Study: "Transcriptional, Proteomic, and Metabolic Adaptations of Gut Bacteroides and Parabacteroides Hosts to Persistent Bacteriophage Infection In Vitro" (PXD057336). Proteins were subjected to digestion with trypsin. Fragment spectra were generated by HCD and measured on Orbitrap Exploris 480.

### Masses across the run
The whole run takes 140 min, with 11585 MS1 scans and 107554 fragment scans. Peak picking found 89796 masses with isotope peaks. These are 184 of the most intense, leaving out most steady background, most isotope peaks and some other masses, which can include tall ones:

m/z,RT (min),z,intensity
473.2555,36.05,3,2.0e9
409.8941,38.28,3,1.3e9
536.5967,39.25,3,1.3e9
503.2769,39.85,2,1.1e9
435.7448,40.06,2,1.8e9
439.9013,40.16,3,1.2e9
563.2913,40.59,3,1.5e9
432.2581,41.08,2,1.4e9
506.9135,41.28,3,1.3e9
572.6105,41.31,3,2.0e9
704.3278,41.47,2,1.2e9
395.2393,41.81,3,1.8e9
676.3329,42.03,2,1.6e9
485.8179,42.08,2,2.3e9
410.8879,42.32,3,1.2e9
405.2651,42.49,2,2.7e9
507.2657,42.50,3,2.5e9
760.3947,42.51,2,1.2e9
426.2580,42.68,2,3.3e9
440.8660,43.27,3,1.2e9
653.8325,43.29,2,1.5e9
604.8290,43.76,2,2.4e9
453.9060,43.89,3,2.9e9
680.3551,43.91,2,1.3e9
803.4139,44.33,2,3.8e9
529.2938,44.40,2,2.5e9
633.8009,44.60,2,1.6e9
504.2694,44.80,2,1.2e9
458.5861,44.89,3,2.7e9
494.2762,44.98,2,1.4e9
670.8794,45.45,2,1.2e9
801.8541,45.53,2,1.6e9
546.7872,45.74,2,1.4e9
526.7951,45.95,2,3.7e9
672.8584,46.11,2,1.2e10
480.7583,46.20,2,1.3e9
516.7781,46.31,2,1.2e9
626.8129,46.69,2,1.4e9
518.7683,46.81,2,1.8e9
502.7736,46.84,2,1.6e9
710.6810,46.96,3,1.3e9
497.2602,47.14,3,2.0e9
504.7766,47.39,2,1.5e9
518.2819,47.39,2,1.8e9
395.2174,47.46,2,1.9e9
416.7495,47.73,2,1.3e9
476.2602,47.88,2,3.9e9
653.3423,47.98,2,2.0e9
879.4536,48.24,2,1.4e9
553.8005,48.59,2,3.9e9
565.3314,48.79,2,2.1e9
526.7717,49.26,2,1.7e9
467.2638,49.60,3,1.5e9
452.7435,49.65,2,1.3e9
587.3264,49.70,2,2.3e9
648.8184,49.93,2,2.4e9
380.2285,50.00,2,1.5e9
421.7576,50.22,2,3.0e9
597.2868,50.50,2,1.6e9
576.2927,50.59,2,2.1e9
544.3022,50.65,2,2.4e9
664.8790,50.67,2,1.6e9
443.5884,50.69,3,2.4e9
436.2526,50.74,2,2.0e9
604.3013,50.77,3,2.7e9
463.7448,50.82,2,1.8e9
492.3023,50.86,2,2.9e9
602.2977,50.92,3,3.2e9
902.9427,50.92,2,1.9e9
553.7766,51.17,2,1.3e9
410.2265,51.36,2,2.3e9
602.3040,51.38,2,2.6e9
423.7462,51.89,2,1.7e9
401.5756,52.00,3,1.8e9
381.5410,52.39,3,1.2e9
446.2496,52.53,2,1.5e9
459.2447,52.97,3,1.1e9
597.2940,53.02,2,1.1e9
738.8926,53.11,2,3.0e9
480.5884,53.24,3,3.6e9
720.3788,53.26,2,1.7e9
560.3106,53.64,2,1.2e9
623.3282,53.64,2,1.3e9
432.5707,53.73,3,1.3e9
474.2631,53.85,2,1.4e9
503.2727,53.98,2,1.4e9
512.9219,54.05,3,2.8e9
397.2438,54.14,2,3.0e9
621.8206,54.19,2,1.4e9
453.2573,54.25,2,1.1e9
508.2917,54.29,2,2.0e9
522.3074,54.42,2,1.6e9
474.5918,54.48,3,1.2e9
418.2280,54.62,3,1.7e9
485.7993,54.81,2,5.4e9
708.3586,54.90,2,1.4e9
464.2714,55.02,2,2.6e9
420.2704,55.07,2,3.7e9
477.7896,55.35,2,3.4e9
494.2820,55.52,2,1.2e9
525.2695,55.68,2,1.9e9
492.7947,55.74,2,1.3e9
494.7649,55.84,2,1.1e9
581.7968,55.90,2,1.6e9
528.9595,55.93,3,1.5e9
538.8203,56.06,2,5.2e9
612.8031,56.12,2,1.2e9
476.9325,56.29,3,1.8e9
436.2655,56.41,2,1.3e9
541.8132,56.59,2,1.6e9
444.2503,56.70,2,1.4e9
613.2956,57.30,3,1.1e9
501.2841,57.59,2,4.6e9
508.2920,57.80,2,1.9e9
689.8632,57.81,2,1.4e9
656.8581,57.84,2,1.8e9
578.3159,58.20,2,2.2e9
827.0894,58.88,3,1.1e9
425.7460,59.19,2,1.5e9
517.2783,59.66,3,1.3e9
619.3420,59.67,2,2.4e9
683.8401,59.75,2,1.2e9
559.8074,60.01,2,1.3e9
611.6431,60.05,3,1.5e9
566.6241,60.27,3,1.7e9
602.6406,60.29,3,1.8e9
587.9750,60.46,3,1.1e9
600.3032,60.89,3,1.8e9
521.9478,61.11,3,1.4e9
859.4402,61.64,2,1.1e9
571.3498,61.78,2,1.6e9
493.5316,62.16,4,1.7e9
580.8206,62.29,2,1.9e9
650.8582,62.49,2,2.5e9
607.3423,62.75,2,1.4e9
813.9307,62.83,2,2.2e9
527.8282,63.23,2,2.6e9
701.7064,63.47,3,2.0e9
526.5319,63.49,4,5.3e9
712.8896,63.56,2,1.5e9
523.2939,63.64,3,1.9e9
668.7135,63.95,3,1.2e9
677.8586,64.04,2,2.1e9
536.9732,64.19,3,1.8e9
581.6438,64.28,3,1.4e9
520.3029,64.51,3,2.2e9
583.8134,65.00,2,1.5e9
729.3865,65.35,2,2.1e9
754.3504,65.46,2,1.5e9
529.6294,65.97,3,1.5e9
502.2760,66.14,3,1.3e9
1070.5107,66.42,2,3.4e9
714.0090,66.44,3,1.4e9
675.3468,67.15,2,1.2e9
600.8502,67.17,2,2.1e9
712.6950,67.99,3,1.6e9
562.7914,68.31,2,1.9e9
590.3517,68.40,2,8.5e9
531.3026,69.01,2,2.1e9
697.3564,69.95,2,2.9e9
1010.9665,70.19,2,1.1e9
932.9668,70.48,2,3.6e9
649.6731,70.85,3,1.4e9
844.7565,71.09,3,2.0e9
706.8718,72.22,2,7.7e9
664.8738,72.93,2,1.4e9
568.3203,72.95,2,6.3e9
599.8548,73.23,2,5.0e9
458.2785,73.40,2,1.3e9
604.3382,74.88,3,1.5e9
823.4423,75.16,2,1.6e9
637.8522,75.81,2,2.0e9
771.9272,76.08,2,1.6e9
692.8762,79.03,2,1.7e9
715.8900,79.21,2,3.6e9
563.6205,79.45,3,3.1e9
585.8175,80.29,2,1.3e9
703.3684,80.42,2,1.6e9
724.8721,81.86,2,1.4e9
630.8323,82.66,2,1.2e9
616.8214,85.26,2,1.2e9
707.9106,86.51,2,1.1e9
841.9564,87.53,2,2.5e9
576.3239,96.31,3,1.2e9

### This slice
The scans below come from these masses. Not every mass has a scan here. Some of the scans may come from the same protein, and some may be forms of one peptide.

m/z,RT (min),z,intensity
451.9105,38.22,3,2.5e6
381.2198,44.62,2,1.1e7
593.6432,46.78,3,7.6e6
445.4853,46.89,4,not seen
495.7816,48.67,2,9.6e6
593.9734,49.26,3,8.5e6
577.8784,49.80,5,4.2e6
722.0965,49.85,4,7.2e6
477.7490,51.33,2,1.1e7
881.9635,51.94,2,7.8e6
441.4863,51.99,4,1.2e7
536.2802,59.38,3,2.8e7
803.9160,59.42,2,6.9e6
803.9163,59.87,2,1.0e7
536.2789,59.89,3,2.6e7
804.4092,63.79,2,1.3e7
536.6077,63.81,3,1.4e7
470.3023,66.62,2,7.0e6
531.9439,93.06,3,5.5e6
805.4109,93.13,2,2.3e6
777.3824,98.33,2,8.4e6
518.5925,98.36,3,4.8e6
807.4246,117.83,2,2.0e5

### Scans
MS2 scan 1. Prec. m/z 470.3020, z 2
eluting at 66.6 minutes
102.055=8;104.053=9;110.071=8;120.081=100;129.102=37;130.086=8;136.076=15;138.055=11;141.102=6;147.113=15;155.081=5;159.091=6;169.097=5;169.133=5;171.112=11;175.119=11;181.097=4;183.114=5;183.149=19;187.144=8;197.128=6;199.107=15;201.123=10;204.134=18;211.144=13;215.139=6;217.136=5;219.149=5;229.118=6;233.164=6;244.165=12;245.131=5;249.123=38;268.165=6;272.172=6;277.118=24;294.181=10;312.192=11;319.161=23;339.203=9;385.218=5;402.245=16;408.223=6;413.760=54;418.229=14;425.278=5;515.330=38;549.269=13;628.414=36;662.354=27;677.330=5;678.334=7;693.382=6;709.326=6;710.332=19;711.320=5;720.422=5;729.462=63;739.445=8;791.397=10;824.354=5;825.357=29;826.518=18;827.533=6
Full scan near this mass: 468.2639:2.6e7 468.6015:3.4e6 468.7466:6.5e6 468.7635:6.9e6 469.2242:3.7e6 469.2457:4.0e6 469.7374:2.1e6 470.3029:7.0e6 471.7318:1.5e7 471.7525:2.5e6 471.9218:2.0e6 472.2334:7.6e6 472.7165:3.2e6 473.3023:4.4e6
Peptide matches:
  LPTIIINR (confident)
Protein: Hexuronate transporter (exuT, A0A6N2WA00, Bacteroides intestinalis)
Assignments: y1 175.119, a2 183.149, b2 211.144, b3-18 294.181, b3 312.192, y3-17 385.218, y3 402.245, y7(2+) 413.760, b4 425.278, y4 515.330, y5 628.414, y6 729.462, y7 826.518

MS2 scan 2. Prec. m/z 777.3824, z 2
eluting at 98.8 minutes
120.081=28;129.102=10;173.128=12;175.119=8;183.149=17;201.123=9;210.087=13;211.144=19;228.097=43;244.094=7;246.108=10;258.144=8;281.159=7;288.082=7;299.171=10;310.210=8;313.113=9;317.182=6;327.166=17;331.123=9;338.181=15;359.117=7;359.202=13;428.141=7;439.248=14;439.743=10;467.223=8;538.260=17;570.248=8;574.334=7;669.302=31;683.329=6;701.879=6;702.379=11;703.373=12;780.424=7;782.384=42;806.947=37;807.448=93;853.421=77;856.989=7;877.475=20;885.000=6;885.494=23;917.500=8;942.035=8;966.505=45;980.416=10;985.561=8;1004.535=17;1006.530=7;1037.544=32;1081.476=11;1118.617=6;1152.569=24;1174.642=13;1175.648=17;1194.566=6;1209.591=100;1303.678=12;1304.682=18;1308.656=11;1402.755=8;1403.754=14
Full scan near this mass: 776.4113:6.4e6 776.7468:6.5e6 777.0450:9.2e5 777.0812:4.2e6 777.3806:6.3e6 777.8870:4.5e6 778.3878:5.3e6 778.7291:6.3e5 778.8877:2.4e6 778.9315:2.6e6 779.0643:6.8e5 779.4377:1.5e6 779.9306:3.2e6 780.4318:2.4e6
Peptide matches:
  GSTVGDALALMAEYR (confident)
Protein: Inosine-5'-monophosphate dehydrogenase (guaB, A0A3E4KQ92, Bacteroides intestinalis)
Assignments: internal-TV-28 173.128, y1 175.119, internal-TV 201.123, b3-18 228.097, internal-GDA 244.094, b3 246.108, internal-TVG 258.144, b4-18 327.166, y2 338.181, y3 467.223, y4 538.260, b7-18 570.248, y5 669.302, b8-18 683.329, y6 782.384, y7 853.421, y8 966.505, y9 1037.544, y10 1152.569, y11 1209.591, y12 1308.656

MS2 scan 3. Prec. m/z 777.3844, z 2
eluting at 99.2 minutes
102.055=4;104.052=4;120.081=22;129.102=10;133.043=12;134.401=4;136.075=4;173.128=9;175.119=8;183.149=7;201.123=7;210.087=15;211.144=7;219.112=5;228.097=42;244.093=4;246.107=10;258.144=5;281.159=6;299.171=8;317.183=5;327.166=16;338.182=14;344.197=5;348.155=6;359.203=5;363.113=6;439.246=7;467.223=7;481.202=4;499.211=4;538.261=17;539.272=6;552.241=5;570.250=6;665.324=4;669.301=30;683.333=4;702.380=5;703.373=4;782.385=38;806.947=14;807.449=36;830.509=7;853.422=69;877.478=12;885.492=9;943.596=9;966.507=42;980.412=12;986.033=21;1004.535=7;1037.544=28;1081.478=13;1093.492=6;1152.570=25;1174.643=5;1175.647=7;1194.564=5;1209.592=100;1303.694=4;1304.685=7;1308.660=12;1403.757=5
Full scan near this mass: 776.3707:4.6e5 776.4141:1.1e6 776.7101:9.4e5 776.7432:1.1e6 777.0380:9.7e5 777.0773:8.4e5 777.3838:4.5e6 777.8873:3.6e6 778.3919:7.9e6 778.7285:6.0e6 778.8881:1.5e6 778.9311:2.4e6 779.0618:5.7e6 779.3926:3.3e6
Same precursor as scan 2 and at about the same time. Recurring here: scan 2's y5, y6, y7, y8, y9, y10, y11 and y12.
Peptide matches:
  GSTVGDALALMAEYR (confident)
Protein: Inosine-5'-monophosphate dehydrogenase (guaB, A0A3E4KQ92, Bacteroides intestinalis)
Assignments: immonium E 102.055, immonium M 104.052, immonium Y 136.075, internal-TV-28 173.128, y1 175.119, internal-TV 201.123, b3-18 228.097, internal-GDA 244.093, b3 246.107, internal-TVG 258.144, b4-18 327.166, y2 338.182, y3 467.223, b6-18 499.211, y4 538.261, b7-18 570.250, y5 669.301, b8-18 683.333, y6 782.385, y7 853.422, y8 966.507, y9 1037.544, y10 1152.570, y11 1209.592, y12 1308.660

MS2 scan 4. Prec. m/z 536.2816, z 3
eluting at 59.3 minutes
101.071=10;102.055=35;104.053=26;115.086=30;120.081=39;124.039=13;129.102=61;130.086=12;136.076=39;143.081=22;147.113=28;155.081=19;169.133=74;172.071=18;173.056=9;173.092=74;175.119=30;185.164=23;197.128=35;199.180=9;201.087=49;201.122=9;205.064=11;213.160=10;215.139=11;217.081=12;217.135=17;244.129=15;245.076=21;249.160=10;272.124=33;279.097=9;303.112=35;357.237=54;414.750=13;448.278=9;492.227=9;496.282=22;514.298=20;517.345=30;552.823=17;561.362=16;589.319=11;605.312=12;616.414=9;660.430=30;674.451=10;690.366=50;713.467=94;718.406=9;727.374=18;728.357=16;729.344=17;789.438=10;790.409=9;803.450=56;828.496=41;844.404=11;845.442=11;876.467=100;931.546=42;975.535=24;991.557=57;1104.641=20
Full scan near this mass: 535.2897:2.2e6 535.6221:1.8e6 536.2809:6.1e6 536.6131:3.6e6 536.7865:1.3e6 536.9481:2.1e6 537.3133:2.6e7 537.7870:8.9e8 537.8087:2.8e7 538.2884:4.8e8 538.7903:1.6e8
Peptide matches:
  AENGMIYDPVTIKR (confident)
Protein: Inosine-5'-monophosphate dehydrogenase (guaB, A0A3E4KQ92, Bacteroides intestinalis)
Assignments: immonium E 102.055, immonium M 104.053, immonium Y 136.076, a2 173.092, y1 175.119, b2 201.087, internal-NGM 303.112, y6(2+) 357.237, y7(2+) 414.750, y8(2+) 496.282, y4 517.345, y9(2+) 552.823, y5 616.414, y6 713.467, y7 828.496, y8 991.557, y9 1104.641

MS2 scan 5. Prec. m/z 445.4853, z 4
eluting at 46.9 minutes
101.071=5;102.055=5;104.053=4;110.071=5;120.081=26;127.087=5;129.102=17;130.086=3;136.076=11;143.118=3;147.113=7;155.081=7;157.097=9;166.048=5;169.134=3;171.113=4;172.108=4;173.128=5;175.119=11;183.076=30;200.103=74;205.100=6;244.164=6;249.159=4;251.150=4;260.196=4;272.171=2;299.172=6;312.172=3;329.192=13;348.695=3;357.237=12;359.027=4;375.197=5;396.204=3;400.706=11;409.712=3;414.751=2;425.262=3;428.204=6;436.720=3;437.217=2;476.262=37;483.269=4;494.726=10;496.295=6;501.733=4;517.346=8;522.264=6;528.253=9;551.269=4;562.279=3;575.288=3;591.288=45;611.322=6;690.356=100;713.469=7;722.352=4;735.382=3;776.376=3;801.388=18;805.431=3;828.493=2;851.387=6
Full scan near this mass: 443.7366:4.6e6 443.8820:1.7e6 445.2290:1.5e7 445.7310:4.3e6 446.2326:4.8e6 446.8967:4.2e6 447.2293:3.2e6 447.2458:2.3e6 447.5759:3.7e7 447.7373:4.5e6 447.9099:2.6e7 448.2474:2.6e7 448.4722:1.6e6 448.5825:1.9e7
Relative to scan 4, the neutral mass is about 172.09 Da heavier. The peaks in common include that scan's y1, y4, y6, y6(2+), y7 and y7(2+).
Peptide matches:
  RAENGM[Oxidation]IYDPVTIKR (fairly confident)
Protein: Inosine-5'-monophosphate dehydrogenase (guaB, A0A3E4KQ92, Bacteroides intestinalis)
Assignments: immonium E 102.055, immonium M 104.053, immonium Y 136.076, y1 175.119, a3 329.192, y6(2+) 357.237, y7(2+) 414.751, y4 517.346, b5 528.253, y6 713.469, y7 828.493
Probable co-eluting peptide: AQVDFGPR/2 at m/z 445.23, with b2 200.103, y2 272.171, b3 299.172, y4 476.262, y5 591.288, y6 690.356

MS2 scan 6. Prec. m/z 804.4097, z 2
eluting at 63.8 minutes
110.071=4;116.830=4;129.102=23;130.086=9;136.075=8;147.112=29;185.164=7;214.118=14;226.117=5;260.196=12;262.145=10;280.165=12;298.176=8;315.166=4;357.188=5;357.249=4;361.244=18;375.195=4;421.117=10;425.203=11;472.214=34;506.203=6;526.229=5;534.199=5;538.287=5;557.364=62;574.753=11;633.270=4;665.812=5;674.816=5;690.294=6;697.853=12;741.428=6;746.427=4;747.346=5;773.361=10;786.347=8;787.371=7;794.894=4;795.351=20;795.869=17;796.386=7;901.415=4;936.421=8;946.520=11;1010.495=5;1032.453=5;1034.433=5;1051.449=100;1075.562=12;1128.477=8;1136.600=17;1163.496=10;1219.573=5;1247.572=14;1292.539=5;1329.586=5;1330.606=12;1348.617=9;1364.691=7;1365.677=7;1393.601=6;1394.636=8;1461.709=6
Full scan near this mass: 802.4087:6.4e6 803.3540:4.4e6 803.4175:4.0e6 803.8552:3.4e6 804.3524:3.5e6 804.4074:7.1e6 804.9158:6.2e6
Peptide matches:
  RAEN[Deamidated]GMIYDPVTIK (confident)
Protein: Inosine-5'-monophosphate dehydrogenase (guaB, A0A3E4KQ92, Bacteroides intestinalis)
Assignments: y1-18 129.102, y1-17 130.086, immonium Y 136.075, y1 147.112, y2 260.196, internal-PVT-18 280.165, internal-PVT 298.176, b3 357.188, y3 361.244, b4 472.214, b9(2+) 526.229, y5 557.364, b10(2+) 574.753, b12-18(2+) 665.812, b12(2+) 674.816, b7 773.361, b8 936.421, b9 1051.449, y10 1136.600, a11 1219.573, b11 1247.572, b12-18 1330.606, b12 1348.617, b13 1461.709

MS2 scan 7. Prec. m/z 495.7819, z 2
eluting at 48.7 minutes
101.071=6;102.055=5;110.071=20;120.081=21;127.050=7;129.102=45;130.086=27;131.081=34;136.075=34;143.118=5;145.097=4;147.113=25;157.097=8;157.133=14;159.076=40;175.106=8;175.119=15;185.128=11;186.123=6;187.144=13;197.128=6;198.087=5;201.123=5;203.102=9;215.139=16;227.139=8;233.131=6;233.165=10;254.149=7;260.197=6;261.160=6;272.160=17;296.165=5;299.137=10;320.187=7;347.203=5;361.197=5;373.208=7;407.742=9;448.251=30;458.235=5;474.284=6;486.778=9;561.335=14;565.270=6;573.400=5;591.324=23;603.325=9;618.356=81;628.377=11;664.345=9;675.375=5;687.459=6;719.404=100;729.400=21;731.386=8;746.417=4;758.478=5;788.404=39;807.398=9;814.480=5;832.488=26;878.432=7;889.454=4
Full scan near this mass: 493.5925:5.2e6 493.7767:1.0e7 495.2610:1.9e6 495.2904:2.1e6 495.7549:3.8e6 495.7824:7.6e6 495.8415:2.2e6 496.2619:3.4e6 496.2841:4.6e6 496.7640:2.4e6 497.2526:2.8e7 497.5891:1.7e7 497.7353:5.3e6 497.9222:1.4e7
Peptide matches:
  SALTGITATR (confident)
Protein: Viral histone-like protein (DWZ95_00465, A0A415NFL4, Bacteroides intestinalis)
Assignments: a2 131.081, internal-AL-28 157.133, b2 159.076, y1 175.119, internal-AL 185.128, internal-LT-28 187.144, internal-LT-18 197.128, internal-LT 215.139, b3-18 254.149, b3 272.160, y3 347.203, b4 373.208, y8-18(2+) 407.742, y4 448.251, p-18(2+) 486.778, y5 561.335, y6 618.356, y7 719.404, y8-18 814.480, y8 832.488
Probable co-eluting peptide: TTGQEIWR/2 at m/z 495.75, with b2 203.102, y2 361.197, y3 474.284, y4 603.325, y5 731.386, y6 788.404, y7 889.454

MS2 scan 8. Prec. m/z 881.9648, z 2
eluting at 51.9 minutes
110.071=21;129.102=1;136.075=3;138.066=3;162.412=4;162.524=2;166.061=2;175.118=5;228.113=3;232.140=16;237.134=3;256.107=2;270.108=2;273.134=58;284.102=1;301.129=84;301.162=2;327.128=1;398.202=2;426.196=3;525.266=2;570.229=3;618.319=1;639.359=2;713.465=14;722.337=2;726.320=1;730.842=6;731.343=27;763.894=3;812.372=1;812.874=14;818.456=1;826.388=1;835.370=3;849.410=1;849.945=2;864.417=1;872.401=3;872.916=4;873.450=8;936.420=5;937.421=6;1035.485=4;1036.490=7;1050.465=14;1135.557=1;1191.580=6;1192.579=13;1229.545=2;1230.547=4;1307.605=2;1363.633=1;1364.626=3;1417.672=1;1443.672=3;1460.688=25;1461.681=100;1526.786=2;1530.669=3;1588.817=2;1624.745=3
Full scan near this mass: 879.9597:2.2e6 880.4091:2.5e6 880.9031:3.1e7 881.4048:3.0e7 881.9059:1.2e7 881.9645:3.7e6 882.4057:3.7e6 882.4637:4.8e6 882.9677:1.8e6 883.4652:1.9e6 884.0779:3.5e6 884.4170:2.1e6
Peptide matches:
  RAENGMIYDPVTIKR (tentative)
Protein: Inosine-5'-monophosphate dehydrogenase (guaB, A0A3E4KQ92, Bacteroides intestinalis), if the peptide is right
Assignments: immonium Y 136.075, y1 175.118, y6 713.465, b13-17(2+) 722.337, p-17(2+) 873.450, b9 1050.465, b11-17 1229.545, b13-17 1443.672, b14 1588.817
Probable co-eluting peptide: HYPGDGVVTGC[Carbamidomethyl]GTIDGR/2 at m/z 880.90, with y2 232.140, b2 301.129, b5 570.229, y6 618.319, b7 726.320, y8 835.370, y9 936.420, y10 1035.485, y12 1191.580, y14 1363.633, y15 1460.688

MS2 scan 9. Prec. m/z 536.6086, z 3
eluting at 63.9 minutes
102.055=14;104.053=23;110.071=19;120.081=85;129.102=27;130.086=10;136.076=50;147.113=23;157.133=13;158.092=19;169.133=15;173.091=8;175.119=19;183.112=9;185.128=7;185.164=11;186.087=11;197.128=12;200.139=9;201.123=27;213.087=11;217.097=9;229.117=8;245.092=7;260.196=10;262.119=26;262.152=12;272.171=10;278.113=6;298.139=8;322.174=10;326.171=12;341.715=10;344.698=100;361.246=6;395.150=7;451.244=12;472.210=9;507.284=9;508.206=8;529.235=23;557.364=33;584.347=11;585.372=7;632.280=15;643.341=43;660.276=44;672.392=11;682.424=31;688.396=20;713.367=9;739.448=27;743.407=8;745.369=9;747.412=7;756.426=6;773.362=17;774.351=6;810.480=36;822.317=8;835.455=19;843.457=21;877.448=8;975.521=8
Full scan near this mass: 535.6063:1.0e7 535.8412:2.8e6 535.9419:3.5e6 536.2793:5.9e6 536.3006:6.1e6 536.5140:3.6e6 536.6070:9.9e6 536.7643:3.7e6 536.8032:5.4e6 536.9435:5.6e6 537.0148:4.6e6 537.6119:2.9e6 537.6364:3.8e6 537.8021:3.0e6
Same neutral mass as scan 6, in a different charge state and at about the same time. Recurring here: that scan's b4, b7, y1, y2, y3 and y5.
Peptide matches:
  RAEN[Deamidated]GMIYDPVTIK (fairly confident)
Protein: Inosine-5'-monophosphate dehydrogenase (guaB, A0A3E4KQ92, Bacteroides intestinalis)
Assignments: immonium E 102.055, immonium M 104.053, y1-18 129.102, y1-17 130.086, immonium Y 136.076, y1 147.113, y2 260.196, y3 361.246, b4 472.210, b5 529.235, y5 557.364, a6 632.280, b6 660.276, y6 672.392, a7 745.369, b7 773.362, y7 835.455

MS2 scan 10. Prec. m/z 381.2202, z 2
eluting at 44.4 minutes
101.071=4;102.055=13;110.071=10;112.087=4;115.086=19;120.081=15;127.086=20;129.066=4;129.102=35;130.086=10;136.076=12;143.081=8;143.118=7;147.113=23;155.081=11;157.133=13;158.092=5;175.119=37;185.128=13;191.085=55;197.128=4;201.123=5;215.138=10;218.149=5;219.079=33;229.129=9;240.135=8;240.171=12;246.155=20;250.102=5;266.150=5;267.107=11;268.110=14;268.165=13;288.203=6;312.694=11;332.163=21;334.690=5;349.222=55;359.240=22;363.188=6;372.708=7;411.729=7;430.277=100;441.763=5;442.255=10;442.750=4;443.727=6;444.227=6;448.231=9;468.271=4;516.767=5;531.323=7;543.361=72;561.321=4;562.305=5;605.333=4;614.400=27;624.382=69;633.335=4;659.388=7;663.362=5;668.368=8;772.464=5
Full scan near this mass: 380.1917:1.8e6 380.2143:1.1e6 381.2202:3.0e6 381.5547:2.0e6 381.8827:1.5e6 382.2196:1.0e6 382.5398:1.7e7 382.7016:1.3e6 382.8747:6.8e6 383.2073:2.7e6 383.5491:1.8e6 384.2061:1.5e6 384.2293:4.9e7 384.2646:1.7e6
Peptide matches:
  M[Oxidation]AIAIAR (confident)
Protein: Inosine-5'-monophosphate dehydrogenase (guaB, A0A3E4KQ92, Bacteroides intestinalis)
Assignments: immonium R-17 112.087, b2-64 155.081, internal-AI-28 157.133, y1-17 158.092, y1 175.119, internal-AI 185.128, a2 191.085, b2 219.079, y2-17 229.129, y2 246.155, b3-64 268.165, b3 332.163, p-64(2+) 349.222, y3 359.240, p-17(2+) 372.708, y4 430.277, y5 543.361, y6 614.400

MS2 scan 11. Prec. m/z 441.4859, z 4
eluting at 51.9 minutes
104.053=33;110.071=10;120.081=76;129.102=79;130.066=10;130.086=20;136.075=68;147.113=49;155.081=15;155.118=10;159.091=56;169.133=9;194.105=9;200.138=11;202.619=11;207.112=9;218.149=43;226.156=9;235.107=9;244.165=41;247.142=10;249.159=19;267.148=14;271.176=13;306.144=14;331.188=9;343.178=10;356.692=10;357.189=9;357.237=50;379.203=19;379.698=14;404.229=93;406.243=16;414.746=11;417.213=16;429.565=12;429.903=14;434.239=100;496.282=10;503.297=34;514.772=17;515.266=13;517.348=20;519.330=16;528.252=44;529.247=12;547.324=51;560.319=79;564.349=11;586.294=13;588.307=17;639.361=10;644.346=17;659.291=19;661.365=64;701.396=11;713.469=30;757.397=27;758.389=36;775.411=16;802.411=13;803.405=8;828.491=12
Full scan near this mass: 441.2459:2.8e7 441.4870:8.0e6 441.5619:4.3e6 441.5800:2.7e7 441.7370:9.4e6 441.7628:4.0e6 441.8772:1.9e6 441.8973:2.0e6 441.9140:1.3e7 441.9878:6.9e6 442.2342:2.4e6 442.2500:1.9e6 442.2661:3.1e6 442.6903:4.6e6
Relative to scan 5, this peptide measures about 16.00 Da lighter. Shared peaks include that scan's b5, y4, y6, y6(2+), y7 and y7(2+).
Peptide matches:
  RAENGMIYDPVTIKR (confident)
Protein: Inosine-5'-monophosphate dehydrogenase (guaB, A0A3E4KQ92, Bacteroides intestinalis)
Assignments: immonium M 104.053, immonium Y 136.075, y3-17(2+) 200.138, y8(3+) 331.188, b3 357.189, y6(2+) 357.237, y7-17(2+) 406.243, y7(2+) 414.746, y8(2+) 496.282, y4 517.348, b5 528.252, b6 659.291, y6 713.469, y7 828.491
Probable co-eluting peptide: KAAYLNTGVWAK/3 at m/z 441.25, with y1 147.113, y2 218.149, b3 271.176, y3 404.229, b4 434.239, y4 503.297, b5 547.324, y5 560.319, b6 661.365, y7 775.411

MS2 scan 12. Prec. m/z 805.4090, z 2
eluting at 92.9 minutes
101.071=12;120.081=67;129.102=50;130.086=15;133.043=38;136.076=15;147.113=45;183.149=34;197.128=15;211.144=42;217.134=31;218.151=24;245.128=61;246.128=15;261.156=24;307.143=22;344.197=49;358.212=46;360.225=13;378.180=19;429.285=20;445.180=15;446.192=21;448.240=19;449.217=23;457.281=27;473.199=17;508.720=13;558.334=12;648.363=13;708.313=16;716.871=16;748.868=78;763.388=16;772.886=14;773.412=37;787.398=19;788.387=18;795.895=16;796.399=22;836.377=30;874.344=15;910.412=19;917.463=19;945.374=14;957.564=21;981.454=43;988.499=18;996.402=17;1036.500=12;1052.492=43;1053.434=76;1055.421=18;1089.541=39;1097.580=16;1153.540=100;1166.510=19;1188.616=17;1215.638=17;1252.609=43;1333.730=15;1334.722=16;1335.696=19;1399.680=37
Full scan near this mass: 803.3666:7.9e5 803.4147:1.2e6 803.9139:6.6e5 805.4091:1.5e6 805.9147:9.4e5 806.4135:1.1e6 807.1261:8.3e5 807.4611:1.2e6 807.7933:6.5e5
Peptide matches:
  IPFVTAAM[Oxidation]DTVTEAK (confident)
Protein: Inosine-5'-monophosphate dehydrogenase (guaB, A0A3E4KQ92, Bacteroides intestinalis)
Assignments: immonium F 120.081, y1-18 129.102, y1-17 130.086, y1 147.113, a2 183.149, b2 211.144, internal-PF-28 217.134, y2 218.151, internal-PF 245.128, internal-PFV 344.197, b3 358.212, a4 429.285, y4 448.240, b4 457.281, b5 558.334, y14-64(2+) 716.871, y14(2+) 748.868, y7 763.388, p-64(2+) 773.412, p-18(2+) 796.399, y8 910.412, y9-64 917.463, y9 981.454, y10-64 988.499, y10 1052.492, y11-64 1089.541, y11 1153.540, y12-64 1188.616, y12 1252.609, y13 1399.680
Probable co-eluting peptide: QIADEAMDAAAC[Carbamidomethyl]IGC[Carbamidomethyl]GAC[Carbamidomethyl]VAAC[Carbamidomethyl]K/3 at m/z 805.01, with y2 307.143, y3 378.180, y4 449.217, y6 708.313, y8 836.377, y9 996.402, y11 1166.510

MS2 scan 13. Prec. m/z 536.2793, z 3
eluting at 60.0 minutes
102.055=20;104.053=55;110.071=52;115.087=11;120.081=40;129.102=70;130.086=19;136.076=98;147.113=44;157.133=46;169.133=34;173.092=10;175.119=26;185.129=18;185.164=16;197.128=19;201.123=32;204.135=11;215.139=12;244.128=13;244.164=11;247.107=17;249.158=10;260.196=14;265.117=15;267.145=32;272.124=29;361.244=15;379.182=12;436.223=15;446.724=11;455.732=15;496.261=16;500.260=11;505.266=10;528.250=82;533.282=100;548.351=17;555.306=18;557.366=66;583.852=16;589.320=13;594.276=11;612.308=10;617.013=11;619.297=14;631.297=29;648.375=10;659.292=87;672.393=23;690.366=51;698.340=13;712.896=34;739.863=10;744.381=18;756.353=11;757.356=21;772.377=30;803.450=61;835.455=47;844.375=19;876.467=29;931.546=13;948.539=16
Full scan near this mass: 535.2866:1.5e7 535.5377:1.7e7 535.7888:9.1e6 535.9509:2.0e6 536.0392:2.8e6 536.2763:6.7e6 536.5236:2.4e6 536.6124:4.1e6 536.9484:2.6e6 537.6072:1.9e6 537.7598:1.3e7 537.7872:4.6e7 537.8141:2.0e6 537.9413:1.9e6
Compared with scan 9, the neutral mass is about 0.99 Da lighter. The peaks in common include scan 9's y1, y2, y3, y5, y6 and y7. Moved by the same mass: that scan's b5 to 528.250, b6 to 659.292, b7 to 772.377.
Peptide matches:
  RAENGMIYDPVTIK (confident)
Protein: Inosine-5'-monophosphate dehydrogenase (guaB, A0A3E4KQ92, Bacteroides intestinalis)
Assignments: immonium E 102.055, immonium M 104.053, y1-18 129.102, y1-17 130.086, immonium Y 136.076, y1 147.113, y2 260.196, y3 361.244, a5 500.260, b5 528.250, y5 557.366, a6 631.297, b6 659.292, y6 672.393, a7 744.381, b7 772.377, y7 835.455, y8 948.539

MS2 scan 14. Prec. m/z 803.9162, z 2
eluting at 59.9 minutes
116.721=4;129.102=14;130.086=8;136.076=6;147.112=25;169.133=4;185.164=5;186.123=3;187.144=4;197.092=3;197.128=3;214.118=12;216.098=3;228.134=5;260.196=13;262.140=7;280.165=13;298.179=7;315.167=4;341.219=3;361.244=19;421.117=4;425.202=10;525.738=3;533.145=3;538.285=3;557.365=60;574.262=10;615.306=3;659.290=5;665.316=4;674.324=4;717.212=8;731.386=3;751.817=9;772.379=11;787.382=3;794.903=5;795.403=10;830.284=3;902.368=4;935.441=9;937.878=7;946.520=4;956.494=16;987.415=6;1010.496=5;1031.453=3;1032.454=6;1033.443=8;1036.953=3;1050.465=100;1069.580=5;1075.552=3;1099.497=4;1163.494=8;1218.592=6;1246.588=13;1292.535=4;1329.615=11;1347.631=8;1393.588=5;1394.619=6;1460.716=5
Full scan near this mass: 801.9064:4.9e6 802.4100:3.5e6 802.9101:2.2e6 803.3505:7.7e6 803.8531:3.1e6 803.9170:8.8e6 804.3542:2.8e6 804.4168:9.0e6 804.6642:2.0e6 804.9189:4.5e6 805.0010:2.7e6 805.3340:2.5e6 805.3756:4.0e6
Same neutral mass as scan 13, in a different charge state and at about the same time. Shared peaks include that scan's b6, b7, y1, y2, y3 and y5.
Peptide matches:
  RAENGMIYDPVTIK (confident)
Protein: Inosine-5'-monophosphate dehydrogenase (guaB, A0A3E4KQ92, Bacteroides intestinalis)
Assignments: y1-18 129.102, y1-17 130.086, immonium Y 136.076, y1 147.112, internal-PV-28 169.133, internal-PV 197.128, y2 260.196, y3 361.244, b9(2+) 525.738, y5 557.365, b10(2+) 574.262, b6 659.290, b12-18(2+) 665.316, b12(2+) 674.324, b7 772.379, p-18(2+) 794.903, p-17(2+) 795.403, b8 935.441, b9-18 1032.454, b9-17 1033.443, b9 1050.465, a11 1218.592, b11 1246.588, b12-18 1329.615, b12 1347.631, b13 1460.716

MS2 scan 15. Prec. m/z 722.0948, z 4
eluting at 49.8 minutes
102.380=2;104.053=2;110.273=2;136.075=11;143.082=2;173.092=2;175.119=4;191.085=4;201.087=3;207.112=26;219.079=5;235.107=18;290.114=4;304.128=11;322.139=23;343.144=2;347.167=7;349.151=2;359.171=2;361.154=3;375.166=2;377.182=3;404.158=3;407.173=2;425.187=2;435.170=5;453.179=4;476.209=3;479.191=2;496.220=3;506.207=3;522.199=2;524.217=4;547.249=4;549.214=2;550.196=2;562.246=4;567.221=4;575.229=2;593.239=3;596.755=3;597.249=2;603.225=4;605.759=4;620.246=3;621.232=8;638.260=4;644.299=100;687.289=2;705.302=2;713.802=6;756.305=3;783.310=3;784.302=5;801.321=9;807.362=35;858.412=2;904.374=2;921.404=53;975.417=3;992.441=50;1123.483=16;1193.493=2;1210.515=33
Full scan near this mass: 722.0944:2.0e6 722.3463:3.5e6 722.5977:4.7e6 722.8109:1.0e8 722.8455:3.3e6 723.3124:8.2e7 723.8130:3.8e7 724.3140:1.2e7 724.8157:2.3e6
Peptide matches:
  AELEYIEQDKHEEGAAPVVEEKDEK (tentative)
Protein: Hexuronate transporter (exuT, A0A6N2WA00, Bacteroides intestinalis), if the peptide is right
Assignments: immonium Y 136.075, a2 173.092, b2 201.087, y7-18 858.412
Probable co-eluting peptide: AYSMANYPAEGDR/2 at m/z 722.81, with y1 175.119, b2 235.107, b3 322.139, y3 347.167, b4 453.179, y4 476.209, b5 524.217, y5 547.249, b6 638.260, y6 644.299, b7 801.321, y7 807.362, y8 921.404, y9 992.441, y10 1123.483, y11 1210.515

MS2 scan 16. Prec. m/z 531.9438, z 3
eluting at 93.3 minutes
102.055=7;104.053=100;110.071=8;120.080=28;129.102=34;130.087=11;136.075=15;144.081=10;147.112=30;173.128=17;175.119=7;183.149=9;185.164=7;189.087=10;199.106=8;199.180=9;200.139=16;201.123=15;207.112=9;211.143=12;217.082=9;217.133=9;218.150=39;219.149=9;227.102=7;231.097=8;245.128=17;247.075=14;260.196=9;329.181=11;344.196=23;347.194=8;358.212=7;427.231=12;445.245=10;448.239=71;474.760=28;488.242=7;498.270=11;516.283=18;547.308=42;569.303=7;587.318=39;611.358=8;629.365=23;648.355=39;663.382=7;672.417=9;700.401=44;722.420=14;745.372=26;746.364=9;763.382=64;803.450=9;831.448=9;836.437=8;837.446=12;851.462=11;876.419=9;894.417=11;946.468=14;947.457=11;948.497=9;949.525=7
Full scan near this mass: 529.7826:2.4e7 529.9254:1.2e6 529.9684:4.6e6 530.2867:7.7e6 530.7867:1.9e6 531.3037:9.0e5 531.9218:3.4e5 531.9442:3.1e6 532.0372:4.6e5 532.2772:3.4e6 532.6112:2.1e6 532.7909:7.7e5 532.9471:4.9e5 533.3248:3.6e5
Against scan 12, the neutral mass is about 15.99 Da lighter. The peaks in common include scan 12's b2, b3, y1, y2, y4 and y7. Moved by the same mass: that scan's y8 to 894.417.
Peptide matches:
  IPFVTAAMDTVTEAK (confident)
Protein: Inosine-5'-monophosphate dehydrogenase (guaB, A0A3E4KQ92, Bacteroides intestinalis)
Assignments: immonium E 102.055, immonium M 104.053, immonium F 120.080, y1-18 129.102, y1-17 130.087, y1 147.112, a2 183.149, internal-DT-28 189.087, y2-18 200.139, y2-17 201.123, b2 211.143, internal-DT 217.082, internal-PF-28 217.133, y2 218.150, internal-TE 231.097, internal-PF 245.128, internal-MD 247.075, y3-18 329.181, internal-PFV 344.196, y3 347.194, b3 358.212, internal-PFVT 445.245, y4 448.239, internal-PFVTA 516.283, y5 547.308, internal-PFVTAA 587.318, b6-18 611.358, b6 629.365, y6 648.355, b7 700.401, y7-18 745.372, y7 763.382, a8 803.450, b8 831.448, y8-18 876.419, y8 894.417, b9 946.468, y9-18 947.457

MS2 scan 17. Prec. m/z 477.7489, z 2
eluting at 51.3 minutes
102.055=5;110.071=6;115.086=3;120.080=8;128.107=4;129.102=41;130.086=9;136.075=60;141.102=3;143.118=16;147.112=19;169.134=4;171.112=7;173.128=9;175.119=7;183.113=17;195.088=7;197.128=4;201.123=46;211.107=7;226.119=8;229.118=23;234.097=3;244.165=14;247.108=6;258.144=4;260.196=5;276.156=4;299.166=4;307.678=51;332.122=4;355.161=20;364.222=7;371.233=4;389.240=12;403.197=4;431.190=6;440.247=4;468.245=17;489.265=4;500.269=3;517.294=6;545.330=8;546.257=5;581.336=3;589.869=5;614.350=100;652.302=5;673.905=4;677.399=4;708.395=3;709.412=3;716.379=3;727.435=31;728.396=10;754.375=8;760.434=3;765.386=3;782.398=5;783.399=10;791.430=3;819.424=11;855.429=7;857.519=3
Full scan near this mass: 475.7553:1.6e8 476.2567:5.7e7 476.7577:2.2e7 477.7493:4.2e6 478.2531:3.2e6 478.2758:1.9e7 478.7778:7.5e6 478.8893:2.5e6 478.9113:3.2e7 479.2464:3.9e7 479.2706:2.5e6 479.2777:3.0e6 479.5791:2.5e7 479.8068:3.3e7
Peptide matches:
  VTAEYFPK (confident)
Protein: Hexuronate transporter (exuT, A0A6N2WA00, Bacteroides intestinalis)
Assignments: immonium E 102.055, immonium F 120.080, y1-18 129.102, y1-17 130.086, immonium Y 136.075, y1 147.112, a2 173.128, b2-18 183.113, b2 201.123, y2 244.165, b5-18 546.257, y6 754.375, y7 855.429
Probable co-eluting peptide: EVLPQEIK/2 at m/z 478.28, with b2 229.118, y2 260.196, y3 389.240, y4 517.294, y5 614.350, y6 727.435

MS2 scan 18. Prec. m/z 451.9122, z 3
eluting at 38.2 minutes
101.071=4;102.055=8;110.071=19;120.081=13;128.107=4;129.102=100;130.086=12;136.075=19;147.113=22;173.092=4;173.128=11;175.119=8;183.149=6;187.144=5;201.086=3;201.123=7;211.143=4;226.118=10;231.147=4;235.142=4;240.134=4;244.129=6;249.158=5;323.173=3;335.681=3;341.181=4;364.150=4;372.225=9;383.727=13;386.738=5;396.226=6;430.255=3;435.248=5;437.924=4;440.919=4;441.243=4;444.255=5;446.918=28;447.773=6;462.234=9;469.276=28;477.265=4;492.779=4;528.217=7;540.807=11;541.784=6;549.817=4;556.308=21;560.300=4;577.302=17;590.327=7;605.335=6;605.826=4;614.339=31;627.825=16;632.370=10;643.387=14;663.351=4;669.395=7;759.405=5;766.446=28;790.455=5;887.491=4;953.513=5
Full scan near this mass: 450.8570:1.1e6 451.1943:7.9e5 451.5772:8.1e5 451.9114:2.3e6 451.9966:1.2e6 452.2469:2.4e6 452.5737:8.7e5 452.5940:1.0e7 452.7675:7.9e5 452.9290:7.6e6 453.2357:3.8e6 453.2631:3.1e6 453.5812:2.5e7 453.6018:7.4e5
Peptide matches:
  VTAEYFPKKDR (confident)
Protein: Hexuronate transporter (exuT, A0A6N2WA00, Bacteroides intestinalis)
Assignments: immonium E 102.055, immonium F 120.081, immonium Y 136.075, a2 173.128, y1 175.119, b2 201.123, y7(2+) 477.265, y8(2+) 541.784, y9(2+) 577.302, y10(2+) 627.825, y5 643.387, y6 790.455, y7 953.513

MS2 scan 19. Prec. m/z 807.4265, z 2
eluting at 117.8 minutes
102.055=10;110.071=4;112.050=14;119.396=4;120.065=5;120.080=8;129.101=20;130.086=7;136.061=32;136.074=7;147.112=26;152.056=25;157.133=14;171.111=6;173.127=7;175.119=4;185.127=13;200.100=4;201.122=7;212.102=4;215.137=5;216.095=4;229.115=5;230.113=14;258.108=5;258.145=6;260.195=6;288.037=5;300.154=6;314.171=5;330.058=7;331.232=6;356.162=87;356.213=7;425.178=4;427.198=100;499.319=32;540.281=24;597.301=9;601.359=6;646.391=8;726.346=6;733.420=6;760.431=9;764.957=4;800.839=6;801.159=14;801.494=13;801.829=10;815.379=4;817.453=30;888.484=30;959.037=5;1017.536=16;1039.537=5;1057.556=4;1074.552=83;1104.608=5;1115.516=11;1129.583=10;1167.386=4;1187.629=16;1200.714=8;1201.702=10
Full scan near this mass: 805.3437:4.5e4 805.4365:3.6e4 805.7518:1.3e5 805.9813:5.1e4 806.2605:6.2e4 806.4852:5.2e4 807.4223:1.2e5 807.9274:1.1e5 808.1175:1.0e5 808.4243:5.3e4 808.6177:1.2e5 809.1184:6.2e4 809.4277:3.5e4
Peptide matches:
  C[Pyro-carbamidomethyl]VLALGEAGNFPAAIK (leaning)
Protein: Hexuronate transporter (exuT, A0A6N2WA00, Bacteroides intestinalis), if the peptide is right
Assignments: immonium E 102.055, immonium F 120.080, y1-18 129.101, y1-17 130.086, y1 147.112, internal-LA-28 157.133, internal-LG 171.111, internal-LA 185.127, internal-GEA 258.108, y2 260.195, internal-LGE 300.154, y3 331.232, b3 356.162, b4 427.198, y5 499.319, b5 540.281, b6 597.301, y6 646.391, b7 726.346, y7 760.431, y8 817.453, y9 888.484, y10 1017.536, y11 1074.552, b11 1115.516, y12 1187.629

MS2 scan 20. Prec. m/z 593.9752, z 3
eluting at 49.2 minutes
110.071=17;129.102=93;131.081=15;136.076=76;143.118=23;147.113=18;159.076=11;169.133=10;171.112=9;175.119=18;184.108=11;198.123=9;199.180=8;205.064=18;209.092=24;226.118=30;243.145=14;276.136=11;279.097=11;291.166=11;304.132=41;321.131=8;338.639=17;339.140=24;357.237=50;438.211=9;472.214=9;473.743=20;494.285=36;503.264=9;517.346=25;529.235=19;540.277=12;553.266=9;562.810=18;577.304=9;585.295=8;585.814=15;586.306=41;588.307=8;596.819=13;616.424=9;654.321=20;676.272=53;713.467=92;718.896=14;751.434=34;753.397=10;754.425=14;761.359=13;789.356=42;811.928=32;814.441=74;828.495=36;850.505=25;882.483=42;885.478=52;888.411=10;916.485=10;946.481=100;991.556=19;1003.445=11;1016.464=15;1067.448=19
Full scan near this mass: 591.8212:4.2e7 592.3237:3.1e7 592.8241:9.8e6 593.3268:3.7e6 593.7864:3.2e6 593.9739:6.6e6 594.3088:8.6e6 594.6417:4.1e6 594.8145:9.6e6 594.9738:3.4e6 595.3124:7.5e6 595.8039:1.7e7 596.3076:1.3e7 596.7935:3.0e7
Compared with scan 5, this peptide measures about 0.99 Da heavier. The peaks in common include that scan's y1, y4, y6, y6(2+) and y7. Moved by the same mass: that scan's b5 to 529.235.
Peptide matches:
  RAEN[Deamidated]GM[Oxidation]IYDPVTIKR (fairly confident)
Protein: Inosine-5'-monophosphate dehydrogenase (guaB, A0A3E4KQ92, Bacteroides intestinalis)
Assignments: immonium Y 136.076, y1 175.119, b6(2+) 338.639, y6(2+) 357.237, b4 472.214, y4 517.346, b5 529.235, b6 676.272, y6 713.467, a7 761.359, b7 789.356, y7 828.495, y8 991.556, b9-64 1003.445, b9 1067.448

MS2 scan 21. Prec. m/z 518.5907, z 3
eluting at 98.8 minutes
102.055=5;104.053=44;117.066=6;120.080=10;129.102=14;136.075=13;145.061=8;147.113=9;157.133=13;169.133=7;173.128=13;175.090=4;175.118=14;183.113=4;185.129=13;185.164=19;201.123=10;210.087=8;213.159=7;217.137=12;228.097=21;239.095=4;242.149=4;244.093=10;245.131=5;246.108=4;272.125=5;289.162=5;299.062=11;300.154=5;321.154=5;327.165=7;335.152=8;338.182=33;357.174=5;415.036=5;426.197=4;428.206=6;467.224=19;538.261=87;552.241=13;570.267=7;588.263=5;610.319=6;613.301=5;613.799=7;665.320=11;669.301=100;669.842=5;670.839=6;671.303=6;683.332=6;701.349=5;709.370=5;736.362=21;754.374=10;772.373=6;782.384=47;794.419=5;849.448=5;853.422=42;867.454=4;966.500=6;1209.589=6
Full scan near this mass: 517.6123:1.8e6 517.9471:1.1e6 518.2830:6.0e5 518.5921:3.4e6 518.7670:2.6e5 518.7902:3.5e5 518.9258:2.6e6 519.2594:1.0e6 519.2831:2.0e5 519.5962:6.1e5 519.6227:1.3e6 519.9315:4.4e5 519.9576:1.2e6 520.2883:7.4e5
The same neutral mass as scan 2, in a different charge state and at about the same time. Recurring here: that scan's y2, y3, y4, y5, y6, y7, y8 and y11.
Peptide matches:
  GSTVGDALALMAEYR (confident)
Protein: Inosine-5'-monophosphate dehydrogenase (guaB, A0A3E4KQ92, Bacteroides intestinalis)
Assignments: immonium E 102.055, immonium M 104.053, a2 117.066, immonium Y 136.075, b2 145.061, internal-AL-28 157.133, internal-TV-28 173.128, y1 175.118, internal-TV-18 183.113, internal-AL 185.129, internal-TV 201.123, internal-LM-28 217.137, b3-18 228.097, internal-GDA 244.093, internal-LM 245.131, b3 246.108, internal-VGD 272.125, internal-DAL 300.154, y2-17 321.154, b4-18 327.165, y5(2+) 335.152, y2 338.182, internal-GDAL 357.174, y3 467.224, y4 538.261, b7 588.263, y5 669.301, b8-18 683.332, b8 701.349, b9-18 754.374, y6 782.384, y7 853.422, b10-18 867.454, y8 966.500, y11 1209.589

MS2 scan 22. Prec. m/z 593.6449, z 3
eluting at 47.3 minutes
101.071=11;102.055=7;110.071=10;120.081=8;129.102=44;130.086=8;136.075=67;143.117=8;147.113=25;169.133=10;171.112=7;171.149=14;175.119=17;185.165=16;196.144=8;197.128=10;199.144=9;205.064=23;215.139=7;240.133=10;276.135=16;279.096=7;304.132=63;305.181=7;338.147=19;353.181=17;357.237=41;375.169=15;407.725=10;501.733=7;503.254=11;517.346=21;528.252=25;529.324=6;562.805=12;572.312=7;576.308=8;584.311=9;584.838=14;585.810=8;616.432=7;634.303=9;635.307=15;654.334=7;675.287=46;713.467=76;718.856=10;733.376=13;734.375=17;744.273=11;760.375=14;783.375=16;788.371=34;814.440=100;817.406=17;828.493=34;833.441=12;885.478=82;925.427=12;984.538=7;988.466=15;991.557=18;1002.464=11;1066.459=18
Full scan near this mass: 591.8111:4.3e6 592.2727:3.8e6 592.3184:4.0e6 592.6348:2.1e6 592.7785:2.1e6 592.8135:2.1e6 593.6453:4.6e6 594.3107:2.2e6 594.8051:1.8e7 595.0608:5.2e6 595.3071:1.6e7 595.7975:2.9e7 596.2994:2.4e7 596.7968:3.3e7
The same neutral mass as scan 5, in a different charge state and at about the same time. Shared peaks include scan 5's b5, y1, y4, y6, y6(2+) and y7.
Peptide matches:
  RAENGM[Oxidation]IYDPVTIKR (confident)
Protein: Inosine-5'-monophosphate dehydrogenase (guaB, A0A3E4KQ92, Bacteroides intestinalis)
Assignments: immonium E 102.055, immonium Y 136.075, y1 175.119, b6(2+) 338.147, y6(2+) 357.237, y4 517.346, b5 528.252, p-64(3+) 572.312, b6 675.287, y6 713.467, a7 760.375, b7 788.371, y7 828.493, y8 991.557, b9-64 1002.464, b9 1066.459

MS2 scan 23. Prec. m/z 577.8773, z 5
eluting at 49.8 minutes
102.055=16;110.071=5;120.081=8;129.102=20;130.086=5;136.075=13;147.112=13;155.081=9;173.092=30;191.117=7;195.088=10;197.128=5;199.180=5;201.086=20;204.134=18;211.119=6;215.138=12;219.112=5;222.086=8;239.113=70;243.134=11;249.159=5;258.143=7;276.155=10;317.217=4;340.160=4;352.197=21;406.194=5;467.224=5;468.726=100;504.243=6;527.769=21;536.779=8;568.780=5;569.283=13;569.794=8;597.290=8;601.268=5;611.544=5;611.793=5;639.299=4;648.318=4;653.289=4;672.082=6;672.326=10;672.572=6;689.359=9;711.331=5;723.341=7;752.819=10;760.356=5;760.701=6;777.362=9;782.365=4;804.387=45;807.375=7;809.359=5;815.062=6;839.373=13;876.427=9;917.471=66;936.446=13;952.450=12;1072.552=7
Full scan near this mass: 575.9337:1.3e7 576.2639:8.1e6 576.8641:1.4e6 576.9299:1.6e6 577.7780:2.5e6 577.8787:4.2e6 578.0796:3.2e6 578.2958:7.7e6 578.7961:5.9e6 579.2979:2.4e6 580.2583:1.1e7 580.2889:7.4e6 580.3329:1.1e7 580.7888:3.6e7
Peptide matches:
  AELEYIEQDKHEEGAAPVVEEKDEK (fairly confident)
Protein: Hexuronate transporter (exuT, A0A6N2WA00, Bacteroides intestinalis)
Assignments: immonium E 102.055, immonium H 110.071, y1-18 129.102, y1-17 130.086, immonium Y 136.075, y1 147.112, a2 173.092, b2 201.086, y2-18 258.143, y2 276.155, internal-LEY 406.194, y9-18(2+) 527.769, y9(2+) 536.779, y5 648.318, y20(3+) 760.701, y6 777.362, y21(3+) 815.062, y7 876.427, y9 1072.552

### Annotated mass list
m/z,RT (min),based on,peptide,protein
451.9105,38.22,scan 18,VTAEYFPKKDR,exuT
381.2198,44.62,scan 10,M[Oxidation]AIAIAR,guaB
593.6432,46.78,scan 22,RAENGM[Oxidation]IYDPVTIKR,guaB
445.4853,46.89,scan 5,RAENGM[Oxidation]IYDPVTIKR,guaB
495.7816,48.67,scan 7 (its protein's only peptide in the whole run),SALTGITATR,Viral histone-like protein (A0A415NFL4) (rests on one peptide)
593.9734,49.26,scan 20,RAEN[Deamidated]GM[Oxidation]IYDPVTIKR,guaB
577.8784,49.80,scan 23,AELEYIEQDKHEEGAAPVVEEKDEK,exuT
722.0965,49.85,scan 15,AELEYIEQDKHEEGAAPVVEEKDEK (uncertain),"exuT, if the peptide is right"
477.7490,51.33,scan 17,VTAEYFPK,exuT
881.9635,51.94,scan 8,RAENGMIYDPVTIKR (uncertain),"guaB, if the peptide is right"
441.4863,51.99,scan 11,RAENGMIYDPVTIKR,guaB
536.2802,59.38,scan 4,AENGMIYDPVTIKR,guaB
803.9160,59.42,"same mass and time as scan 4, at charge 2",AENGMIYDPVTIKR,guaB
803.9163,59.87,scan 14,RAENGMIYDPVTIK,guaB
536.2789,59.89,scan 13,RAENGMIYDPVTIK,guaB
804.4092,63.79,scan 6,RAEN[Deamidated]GMIYDPVTIK,guaB
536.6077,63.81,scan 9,RAEN[Deamidated]GMIYDPVTIK,guaB
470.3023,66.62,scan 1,LPTIIINR,exuT
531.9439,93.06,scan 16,IPFVTAAMDTVTEAK,guaB
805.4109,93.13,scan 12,IPFVTAAM[Oxidation]DTVTEAK,guaB
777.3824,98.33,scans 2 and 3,GSTVGDALALMAEYR,guaB
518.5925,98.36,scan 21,GSTVGDALALMAEYR,guaB
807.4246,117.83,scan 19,C[Pyro-carbamidomethyl]VLALGEAGNFPAAIK (uncertain),"exuT, if the peptide is right"

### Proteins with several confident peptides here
- Scans 1, 17, 18 and 23: 4 peptides of Hexuronate transporter (exuT, A0A6N2WA00, Bacteroides intestinalis). These scans cover residues 159-169, 234-258 and 329-336 of its 505 residues. Scans 15 and 19 may belong here too.
- Scans 2, 3, 4, 5, 6, 9, 10, 11, 12, 13, 14, 16, 20, 21 and 22: 6 peptides of Inosine-5'-monophosphate dehydrogenase (guaB, A0A3E4KQ92, Bacteroides intestinalis). These scans cover residues 46-67 and 92-121 of its 491 residues. Scan 8 may belong here too.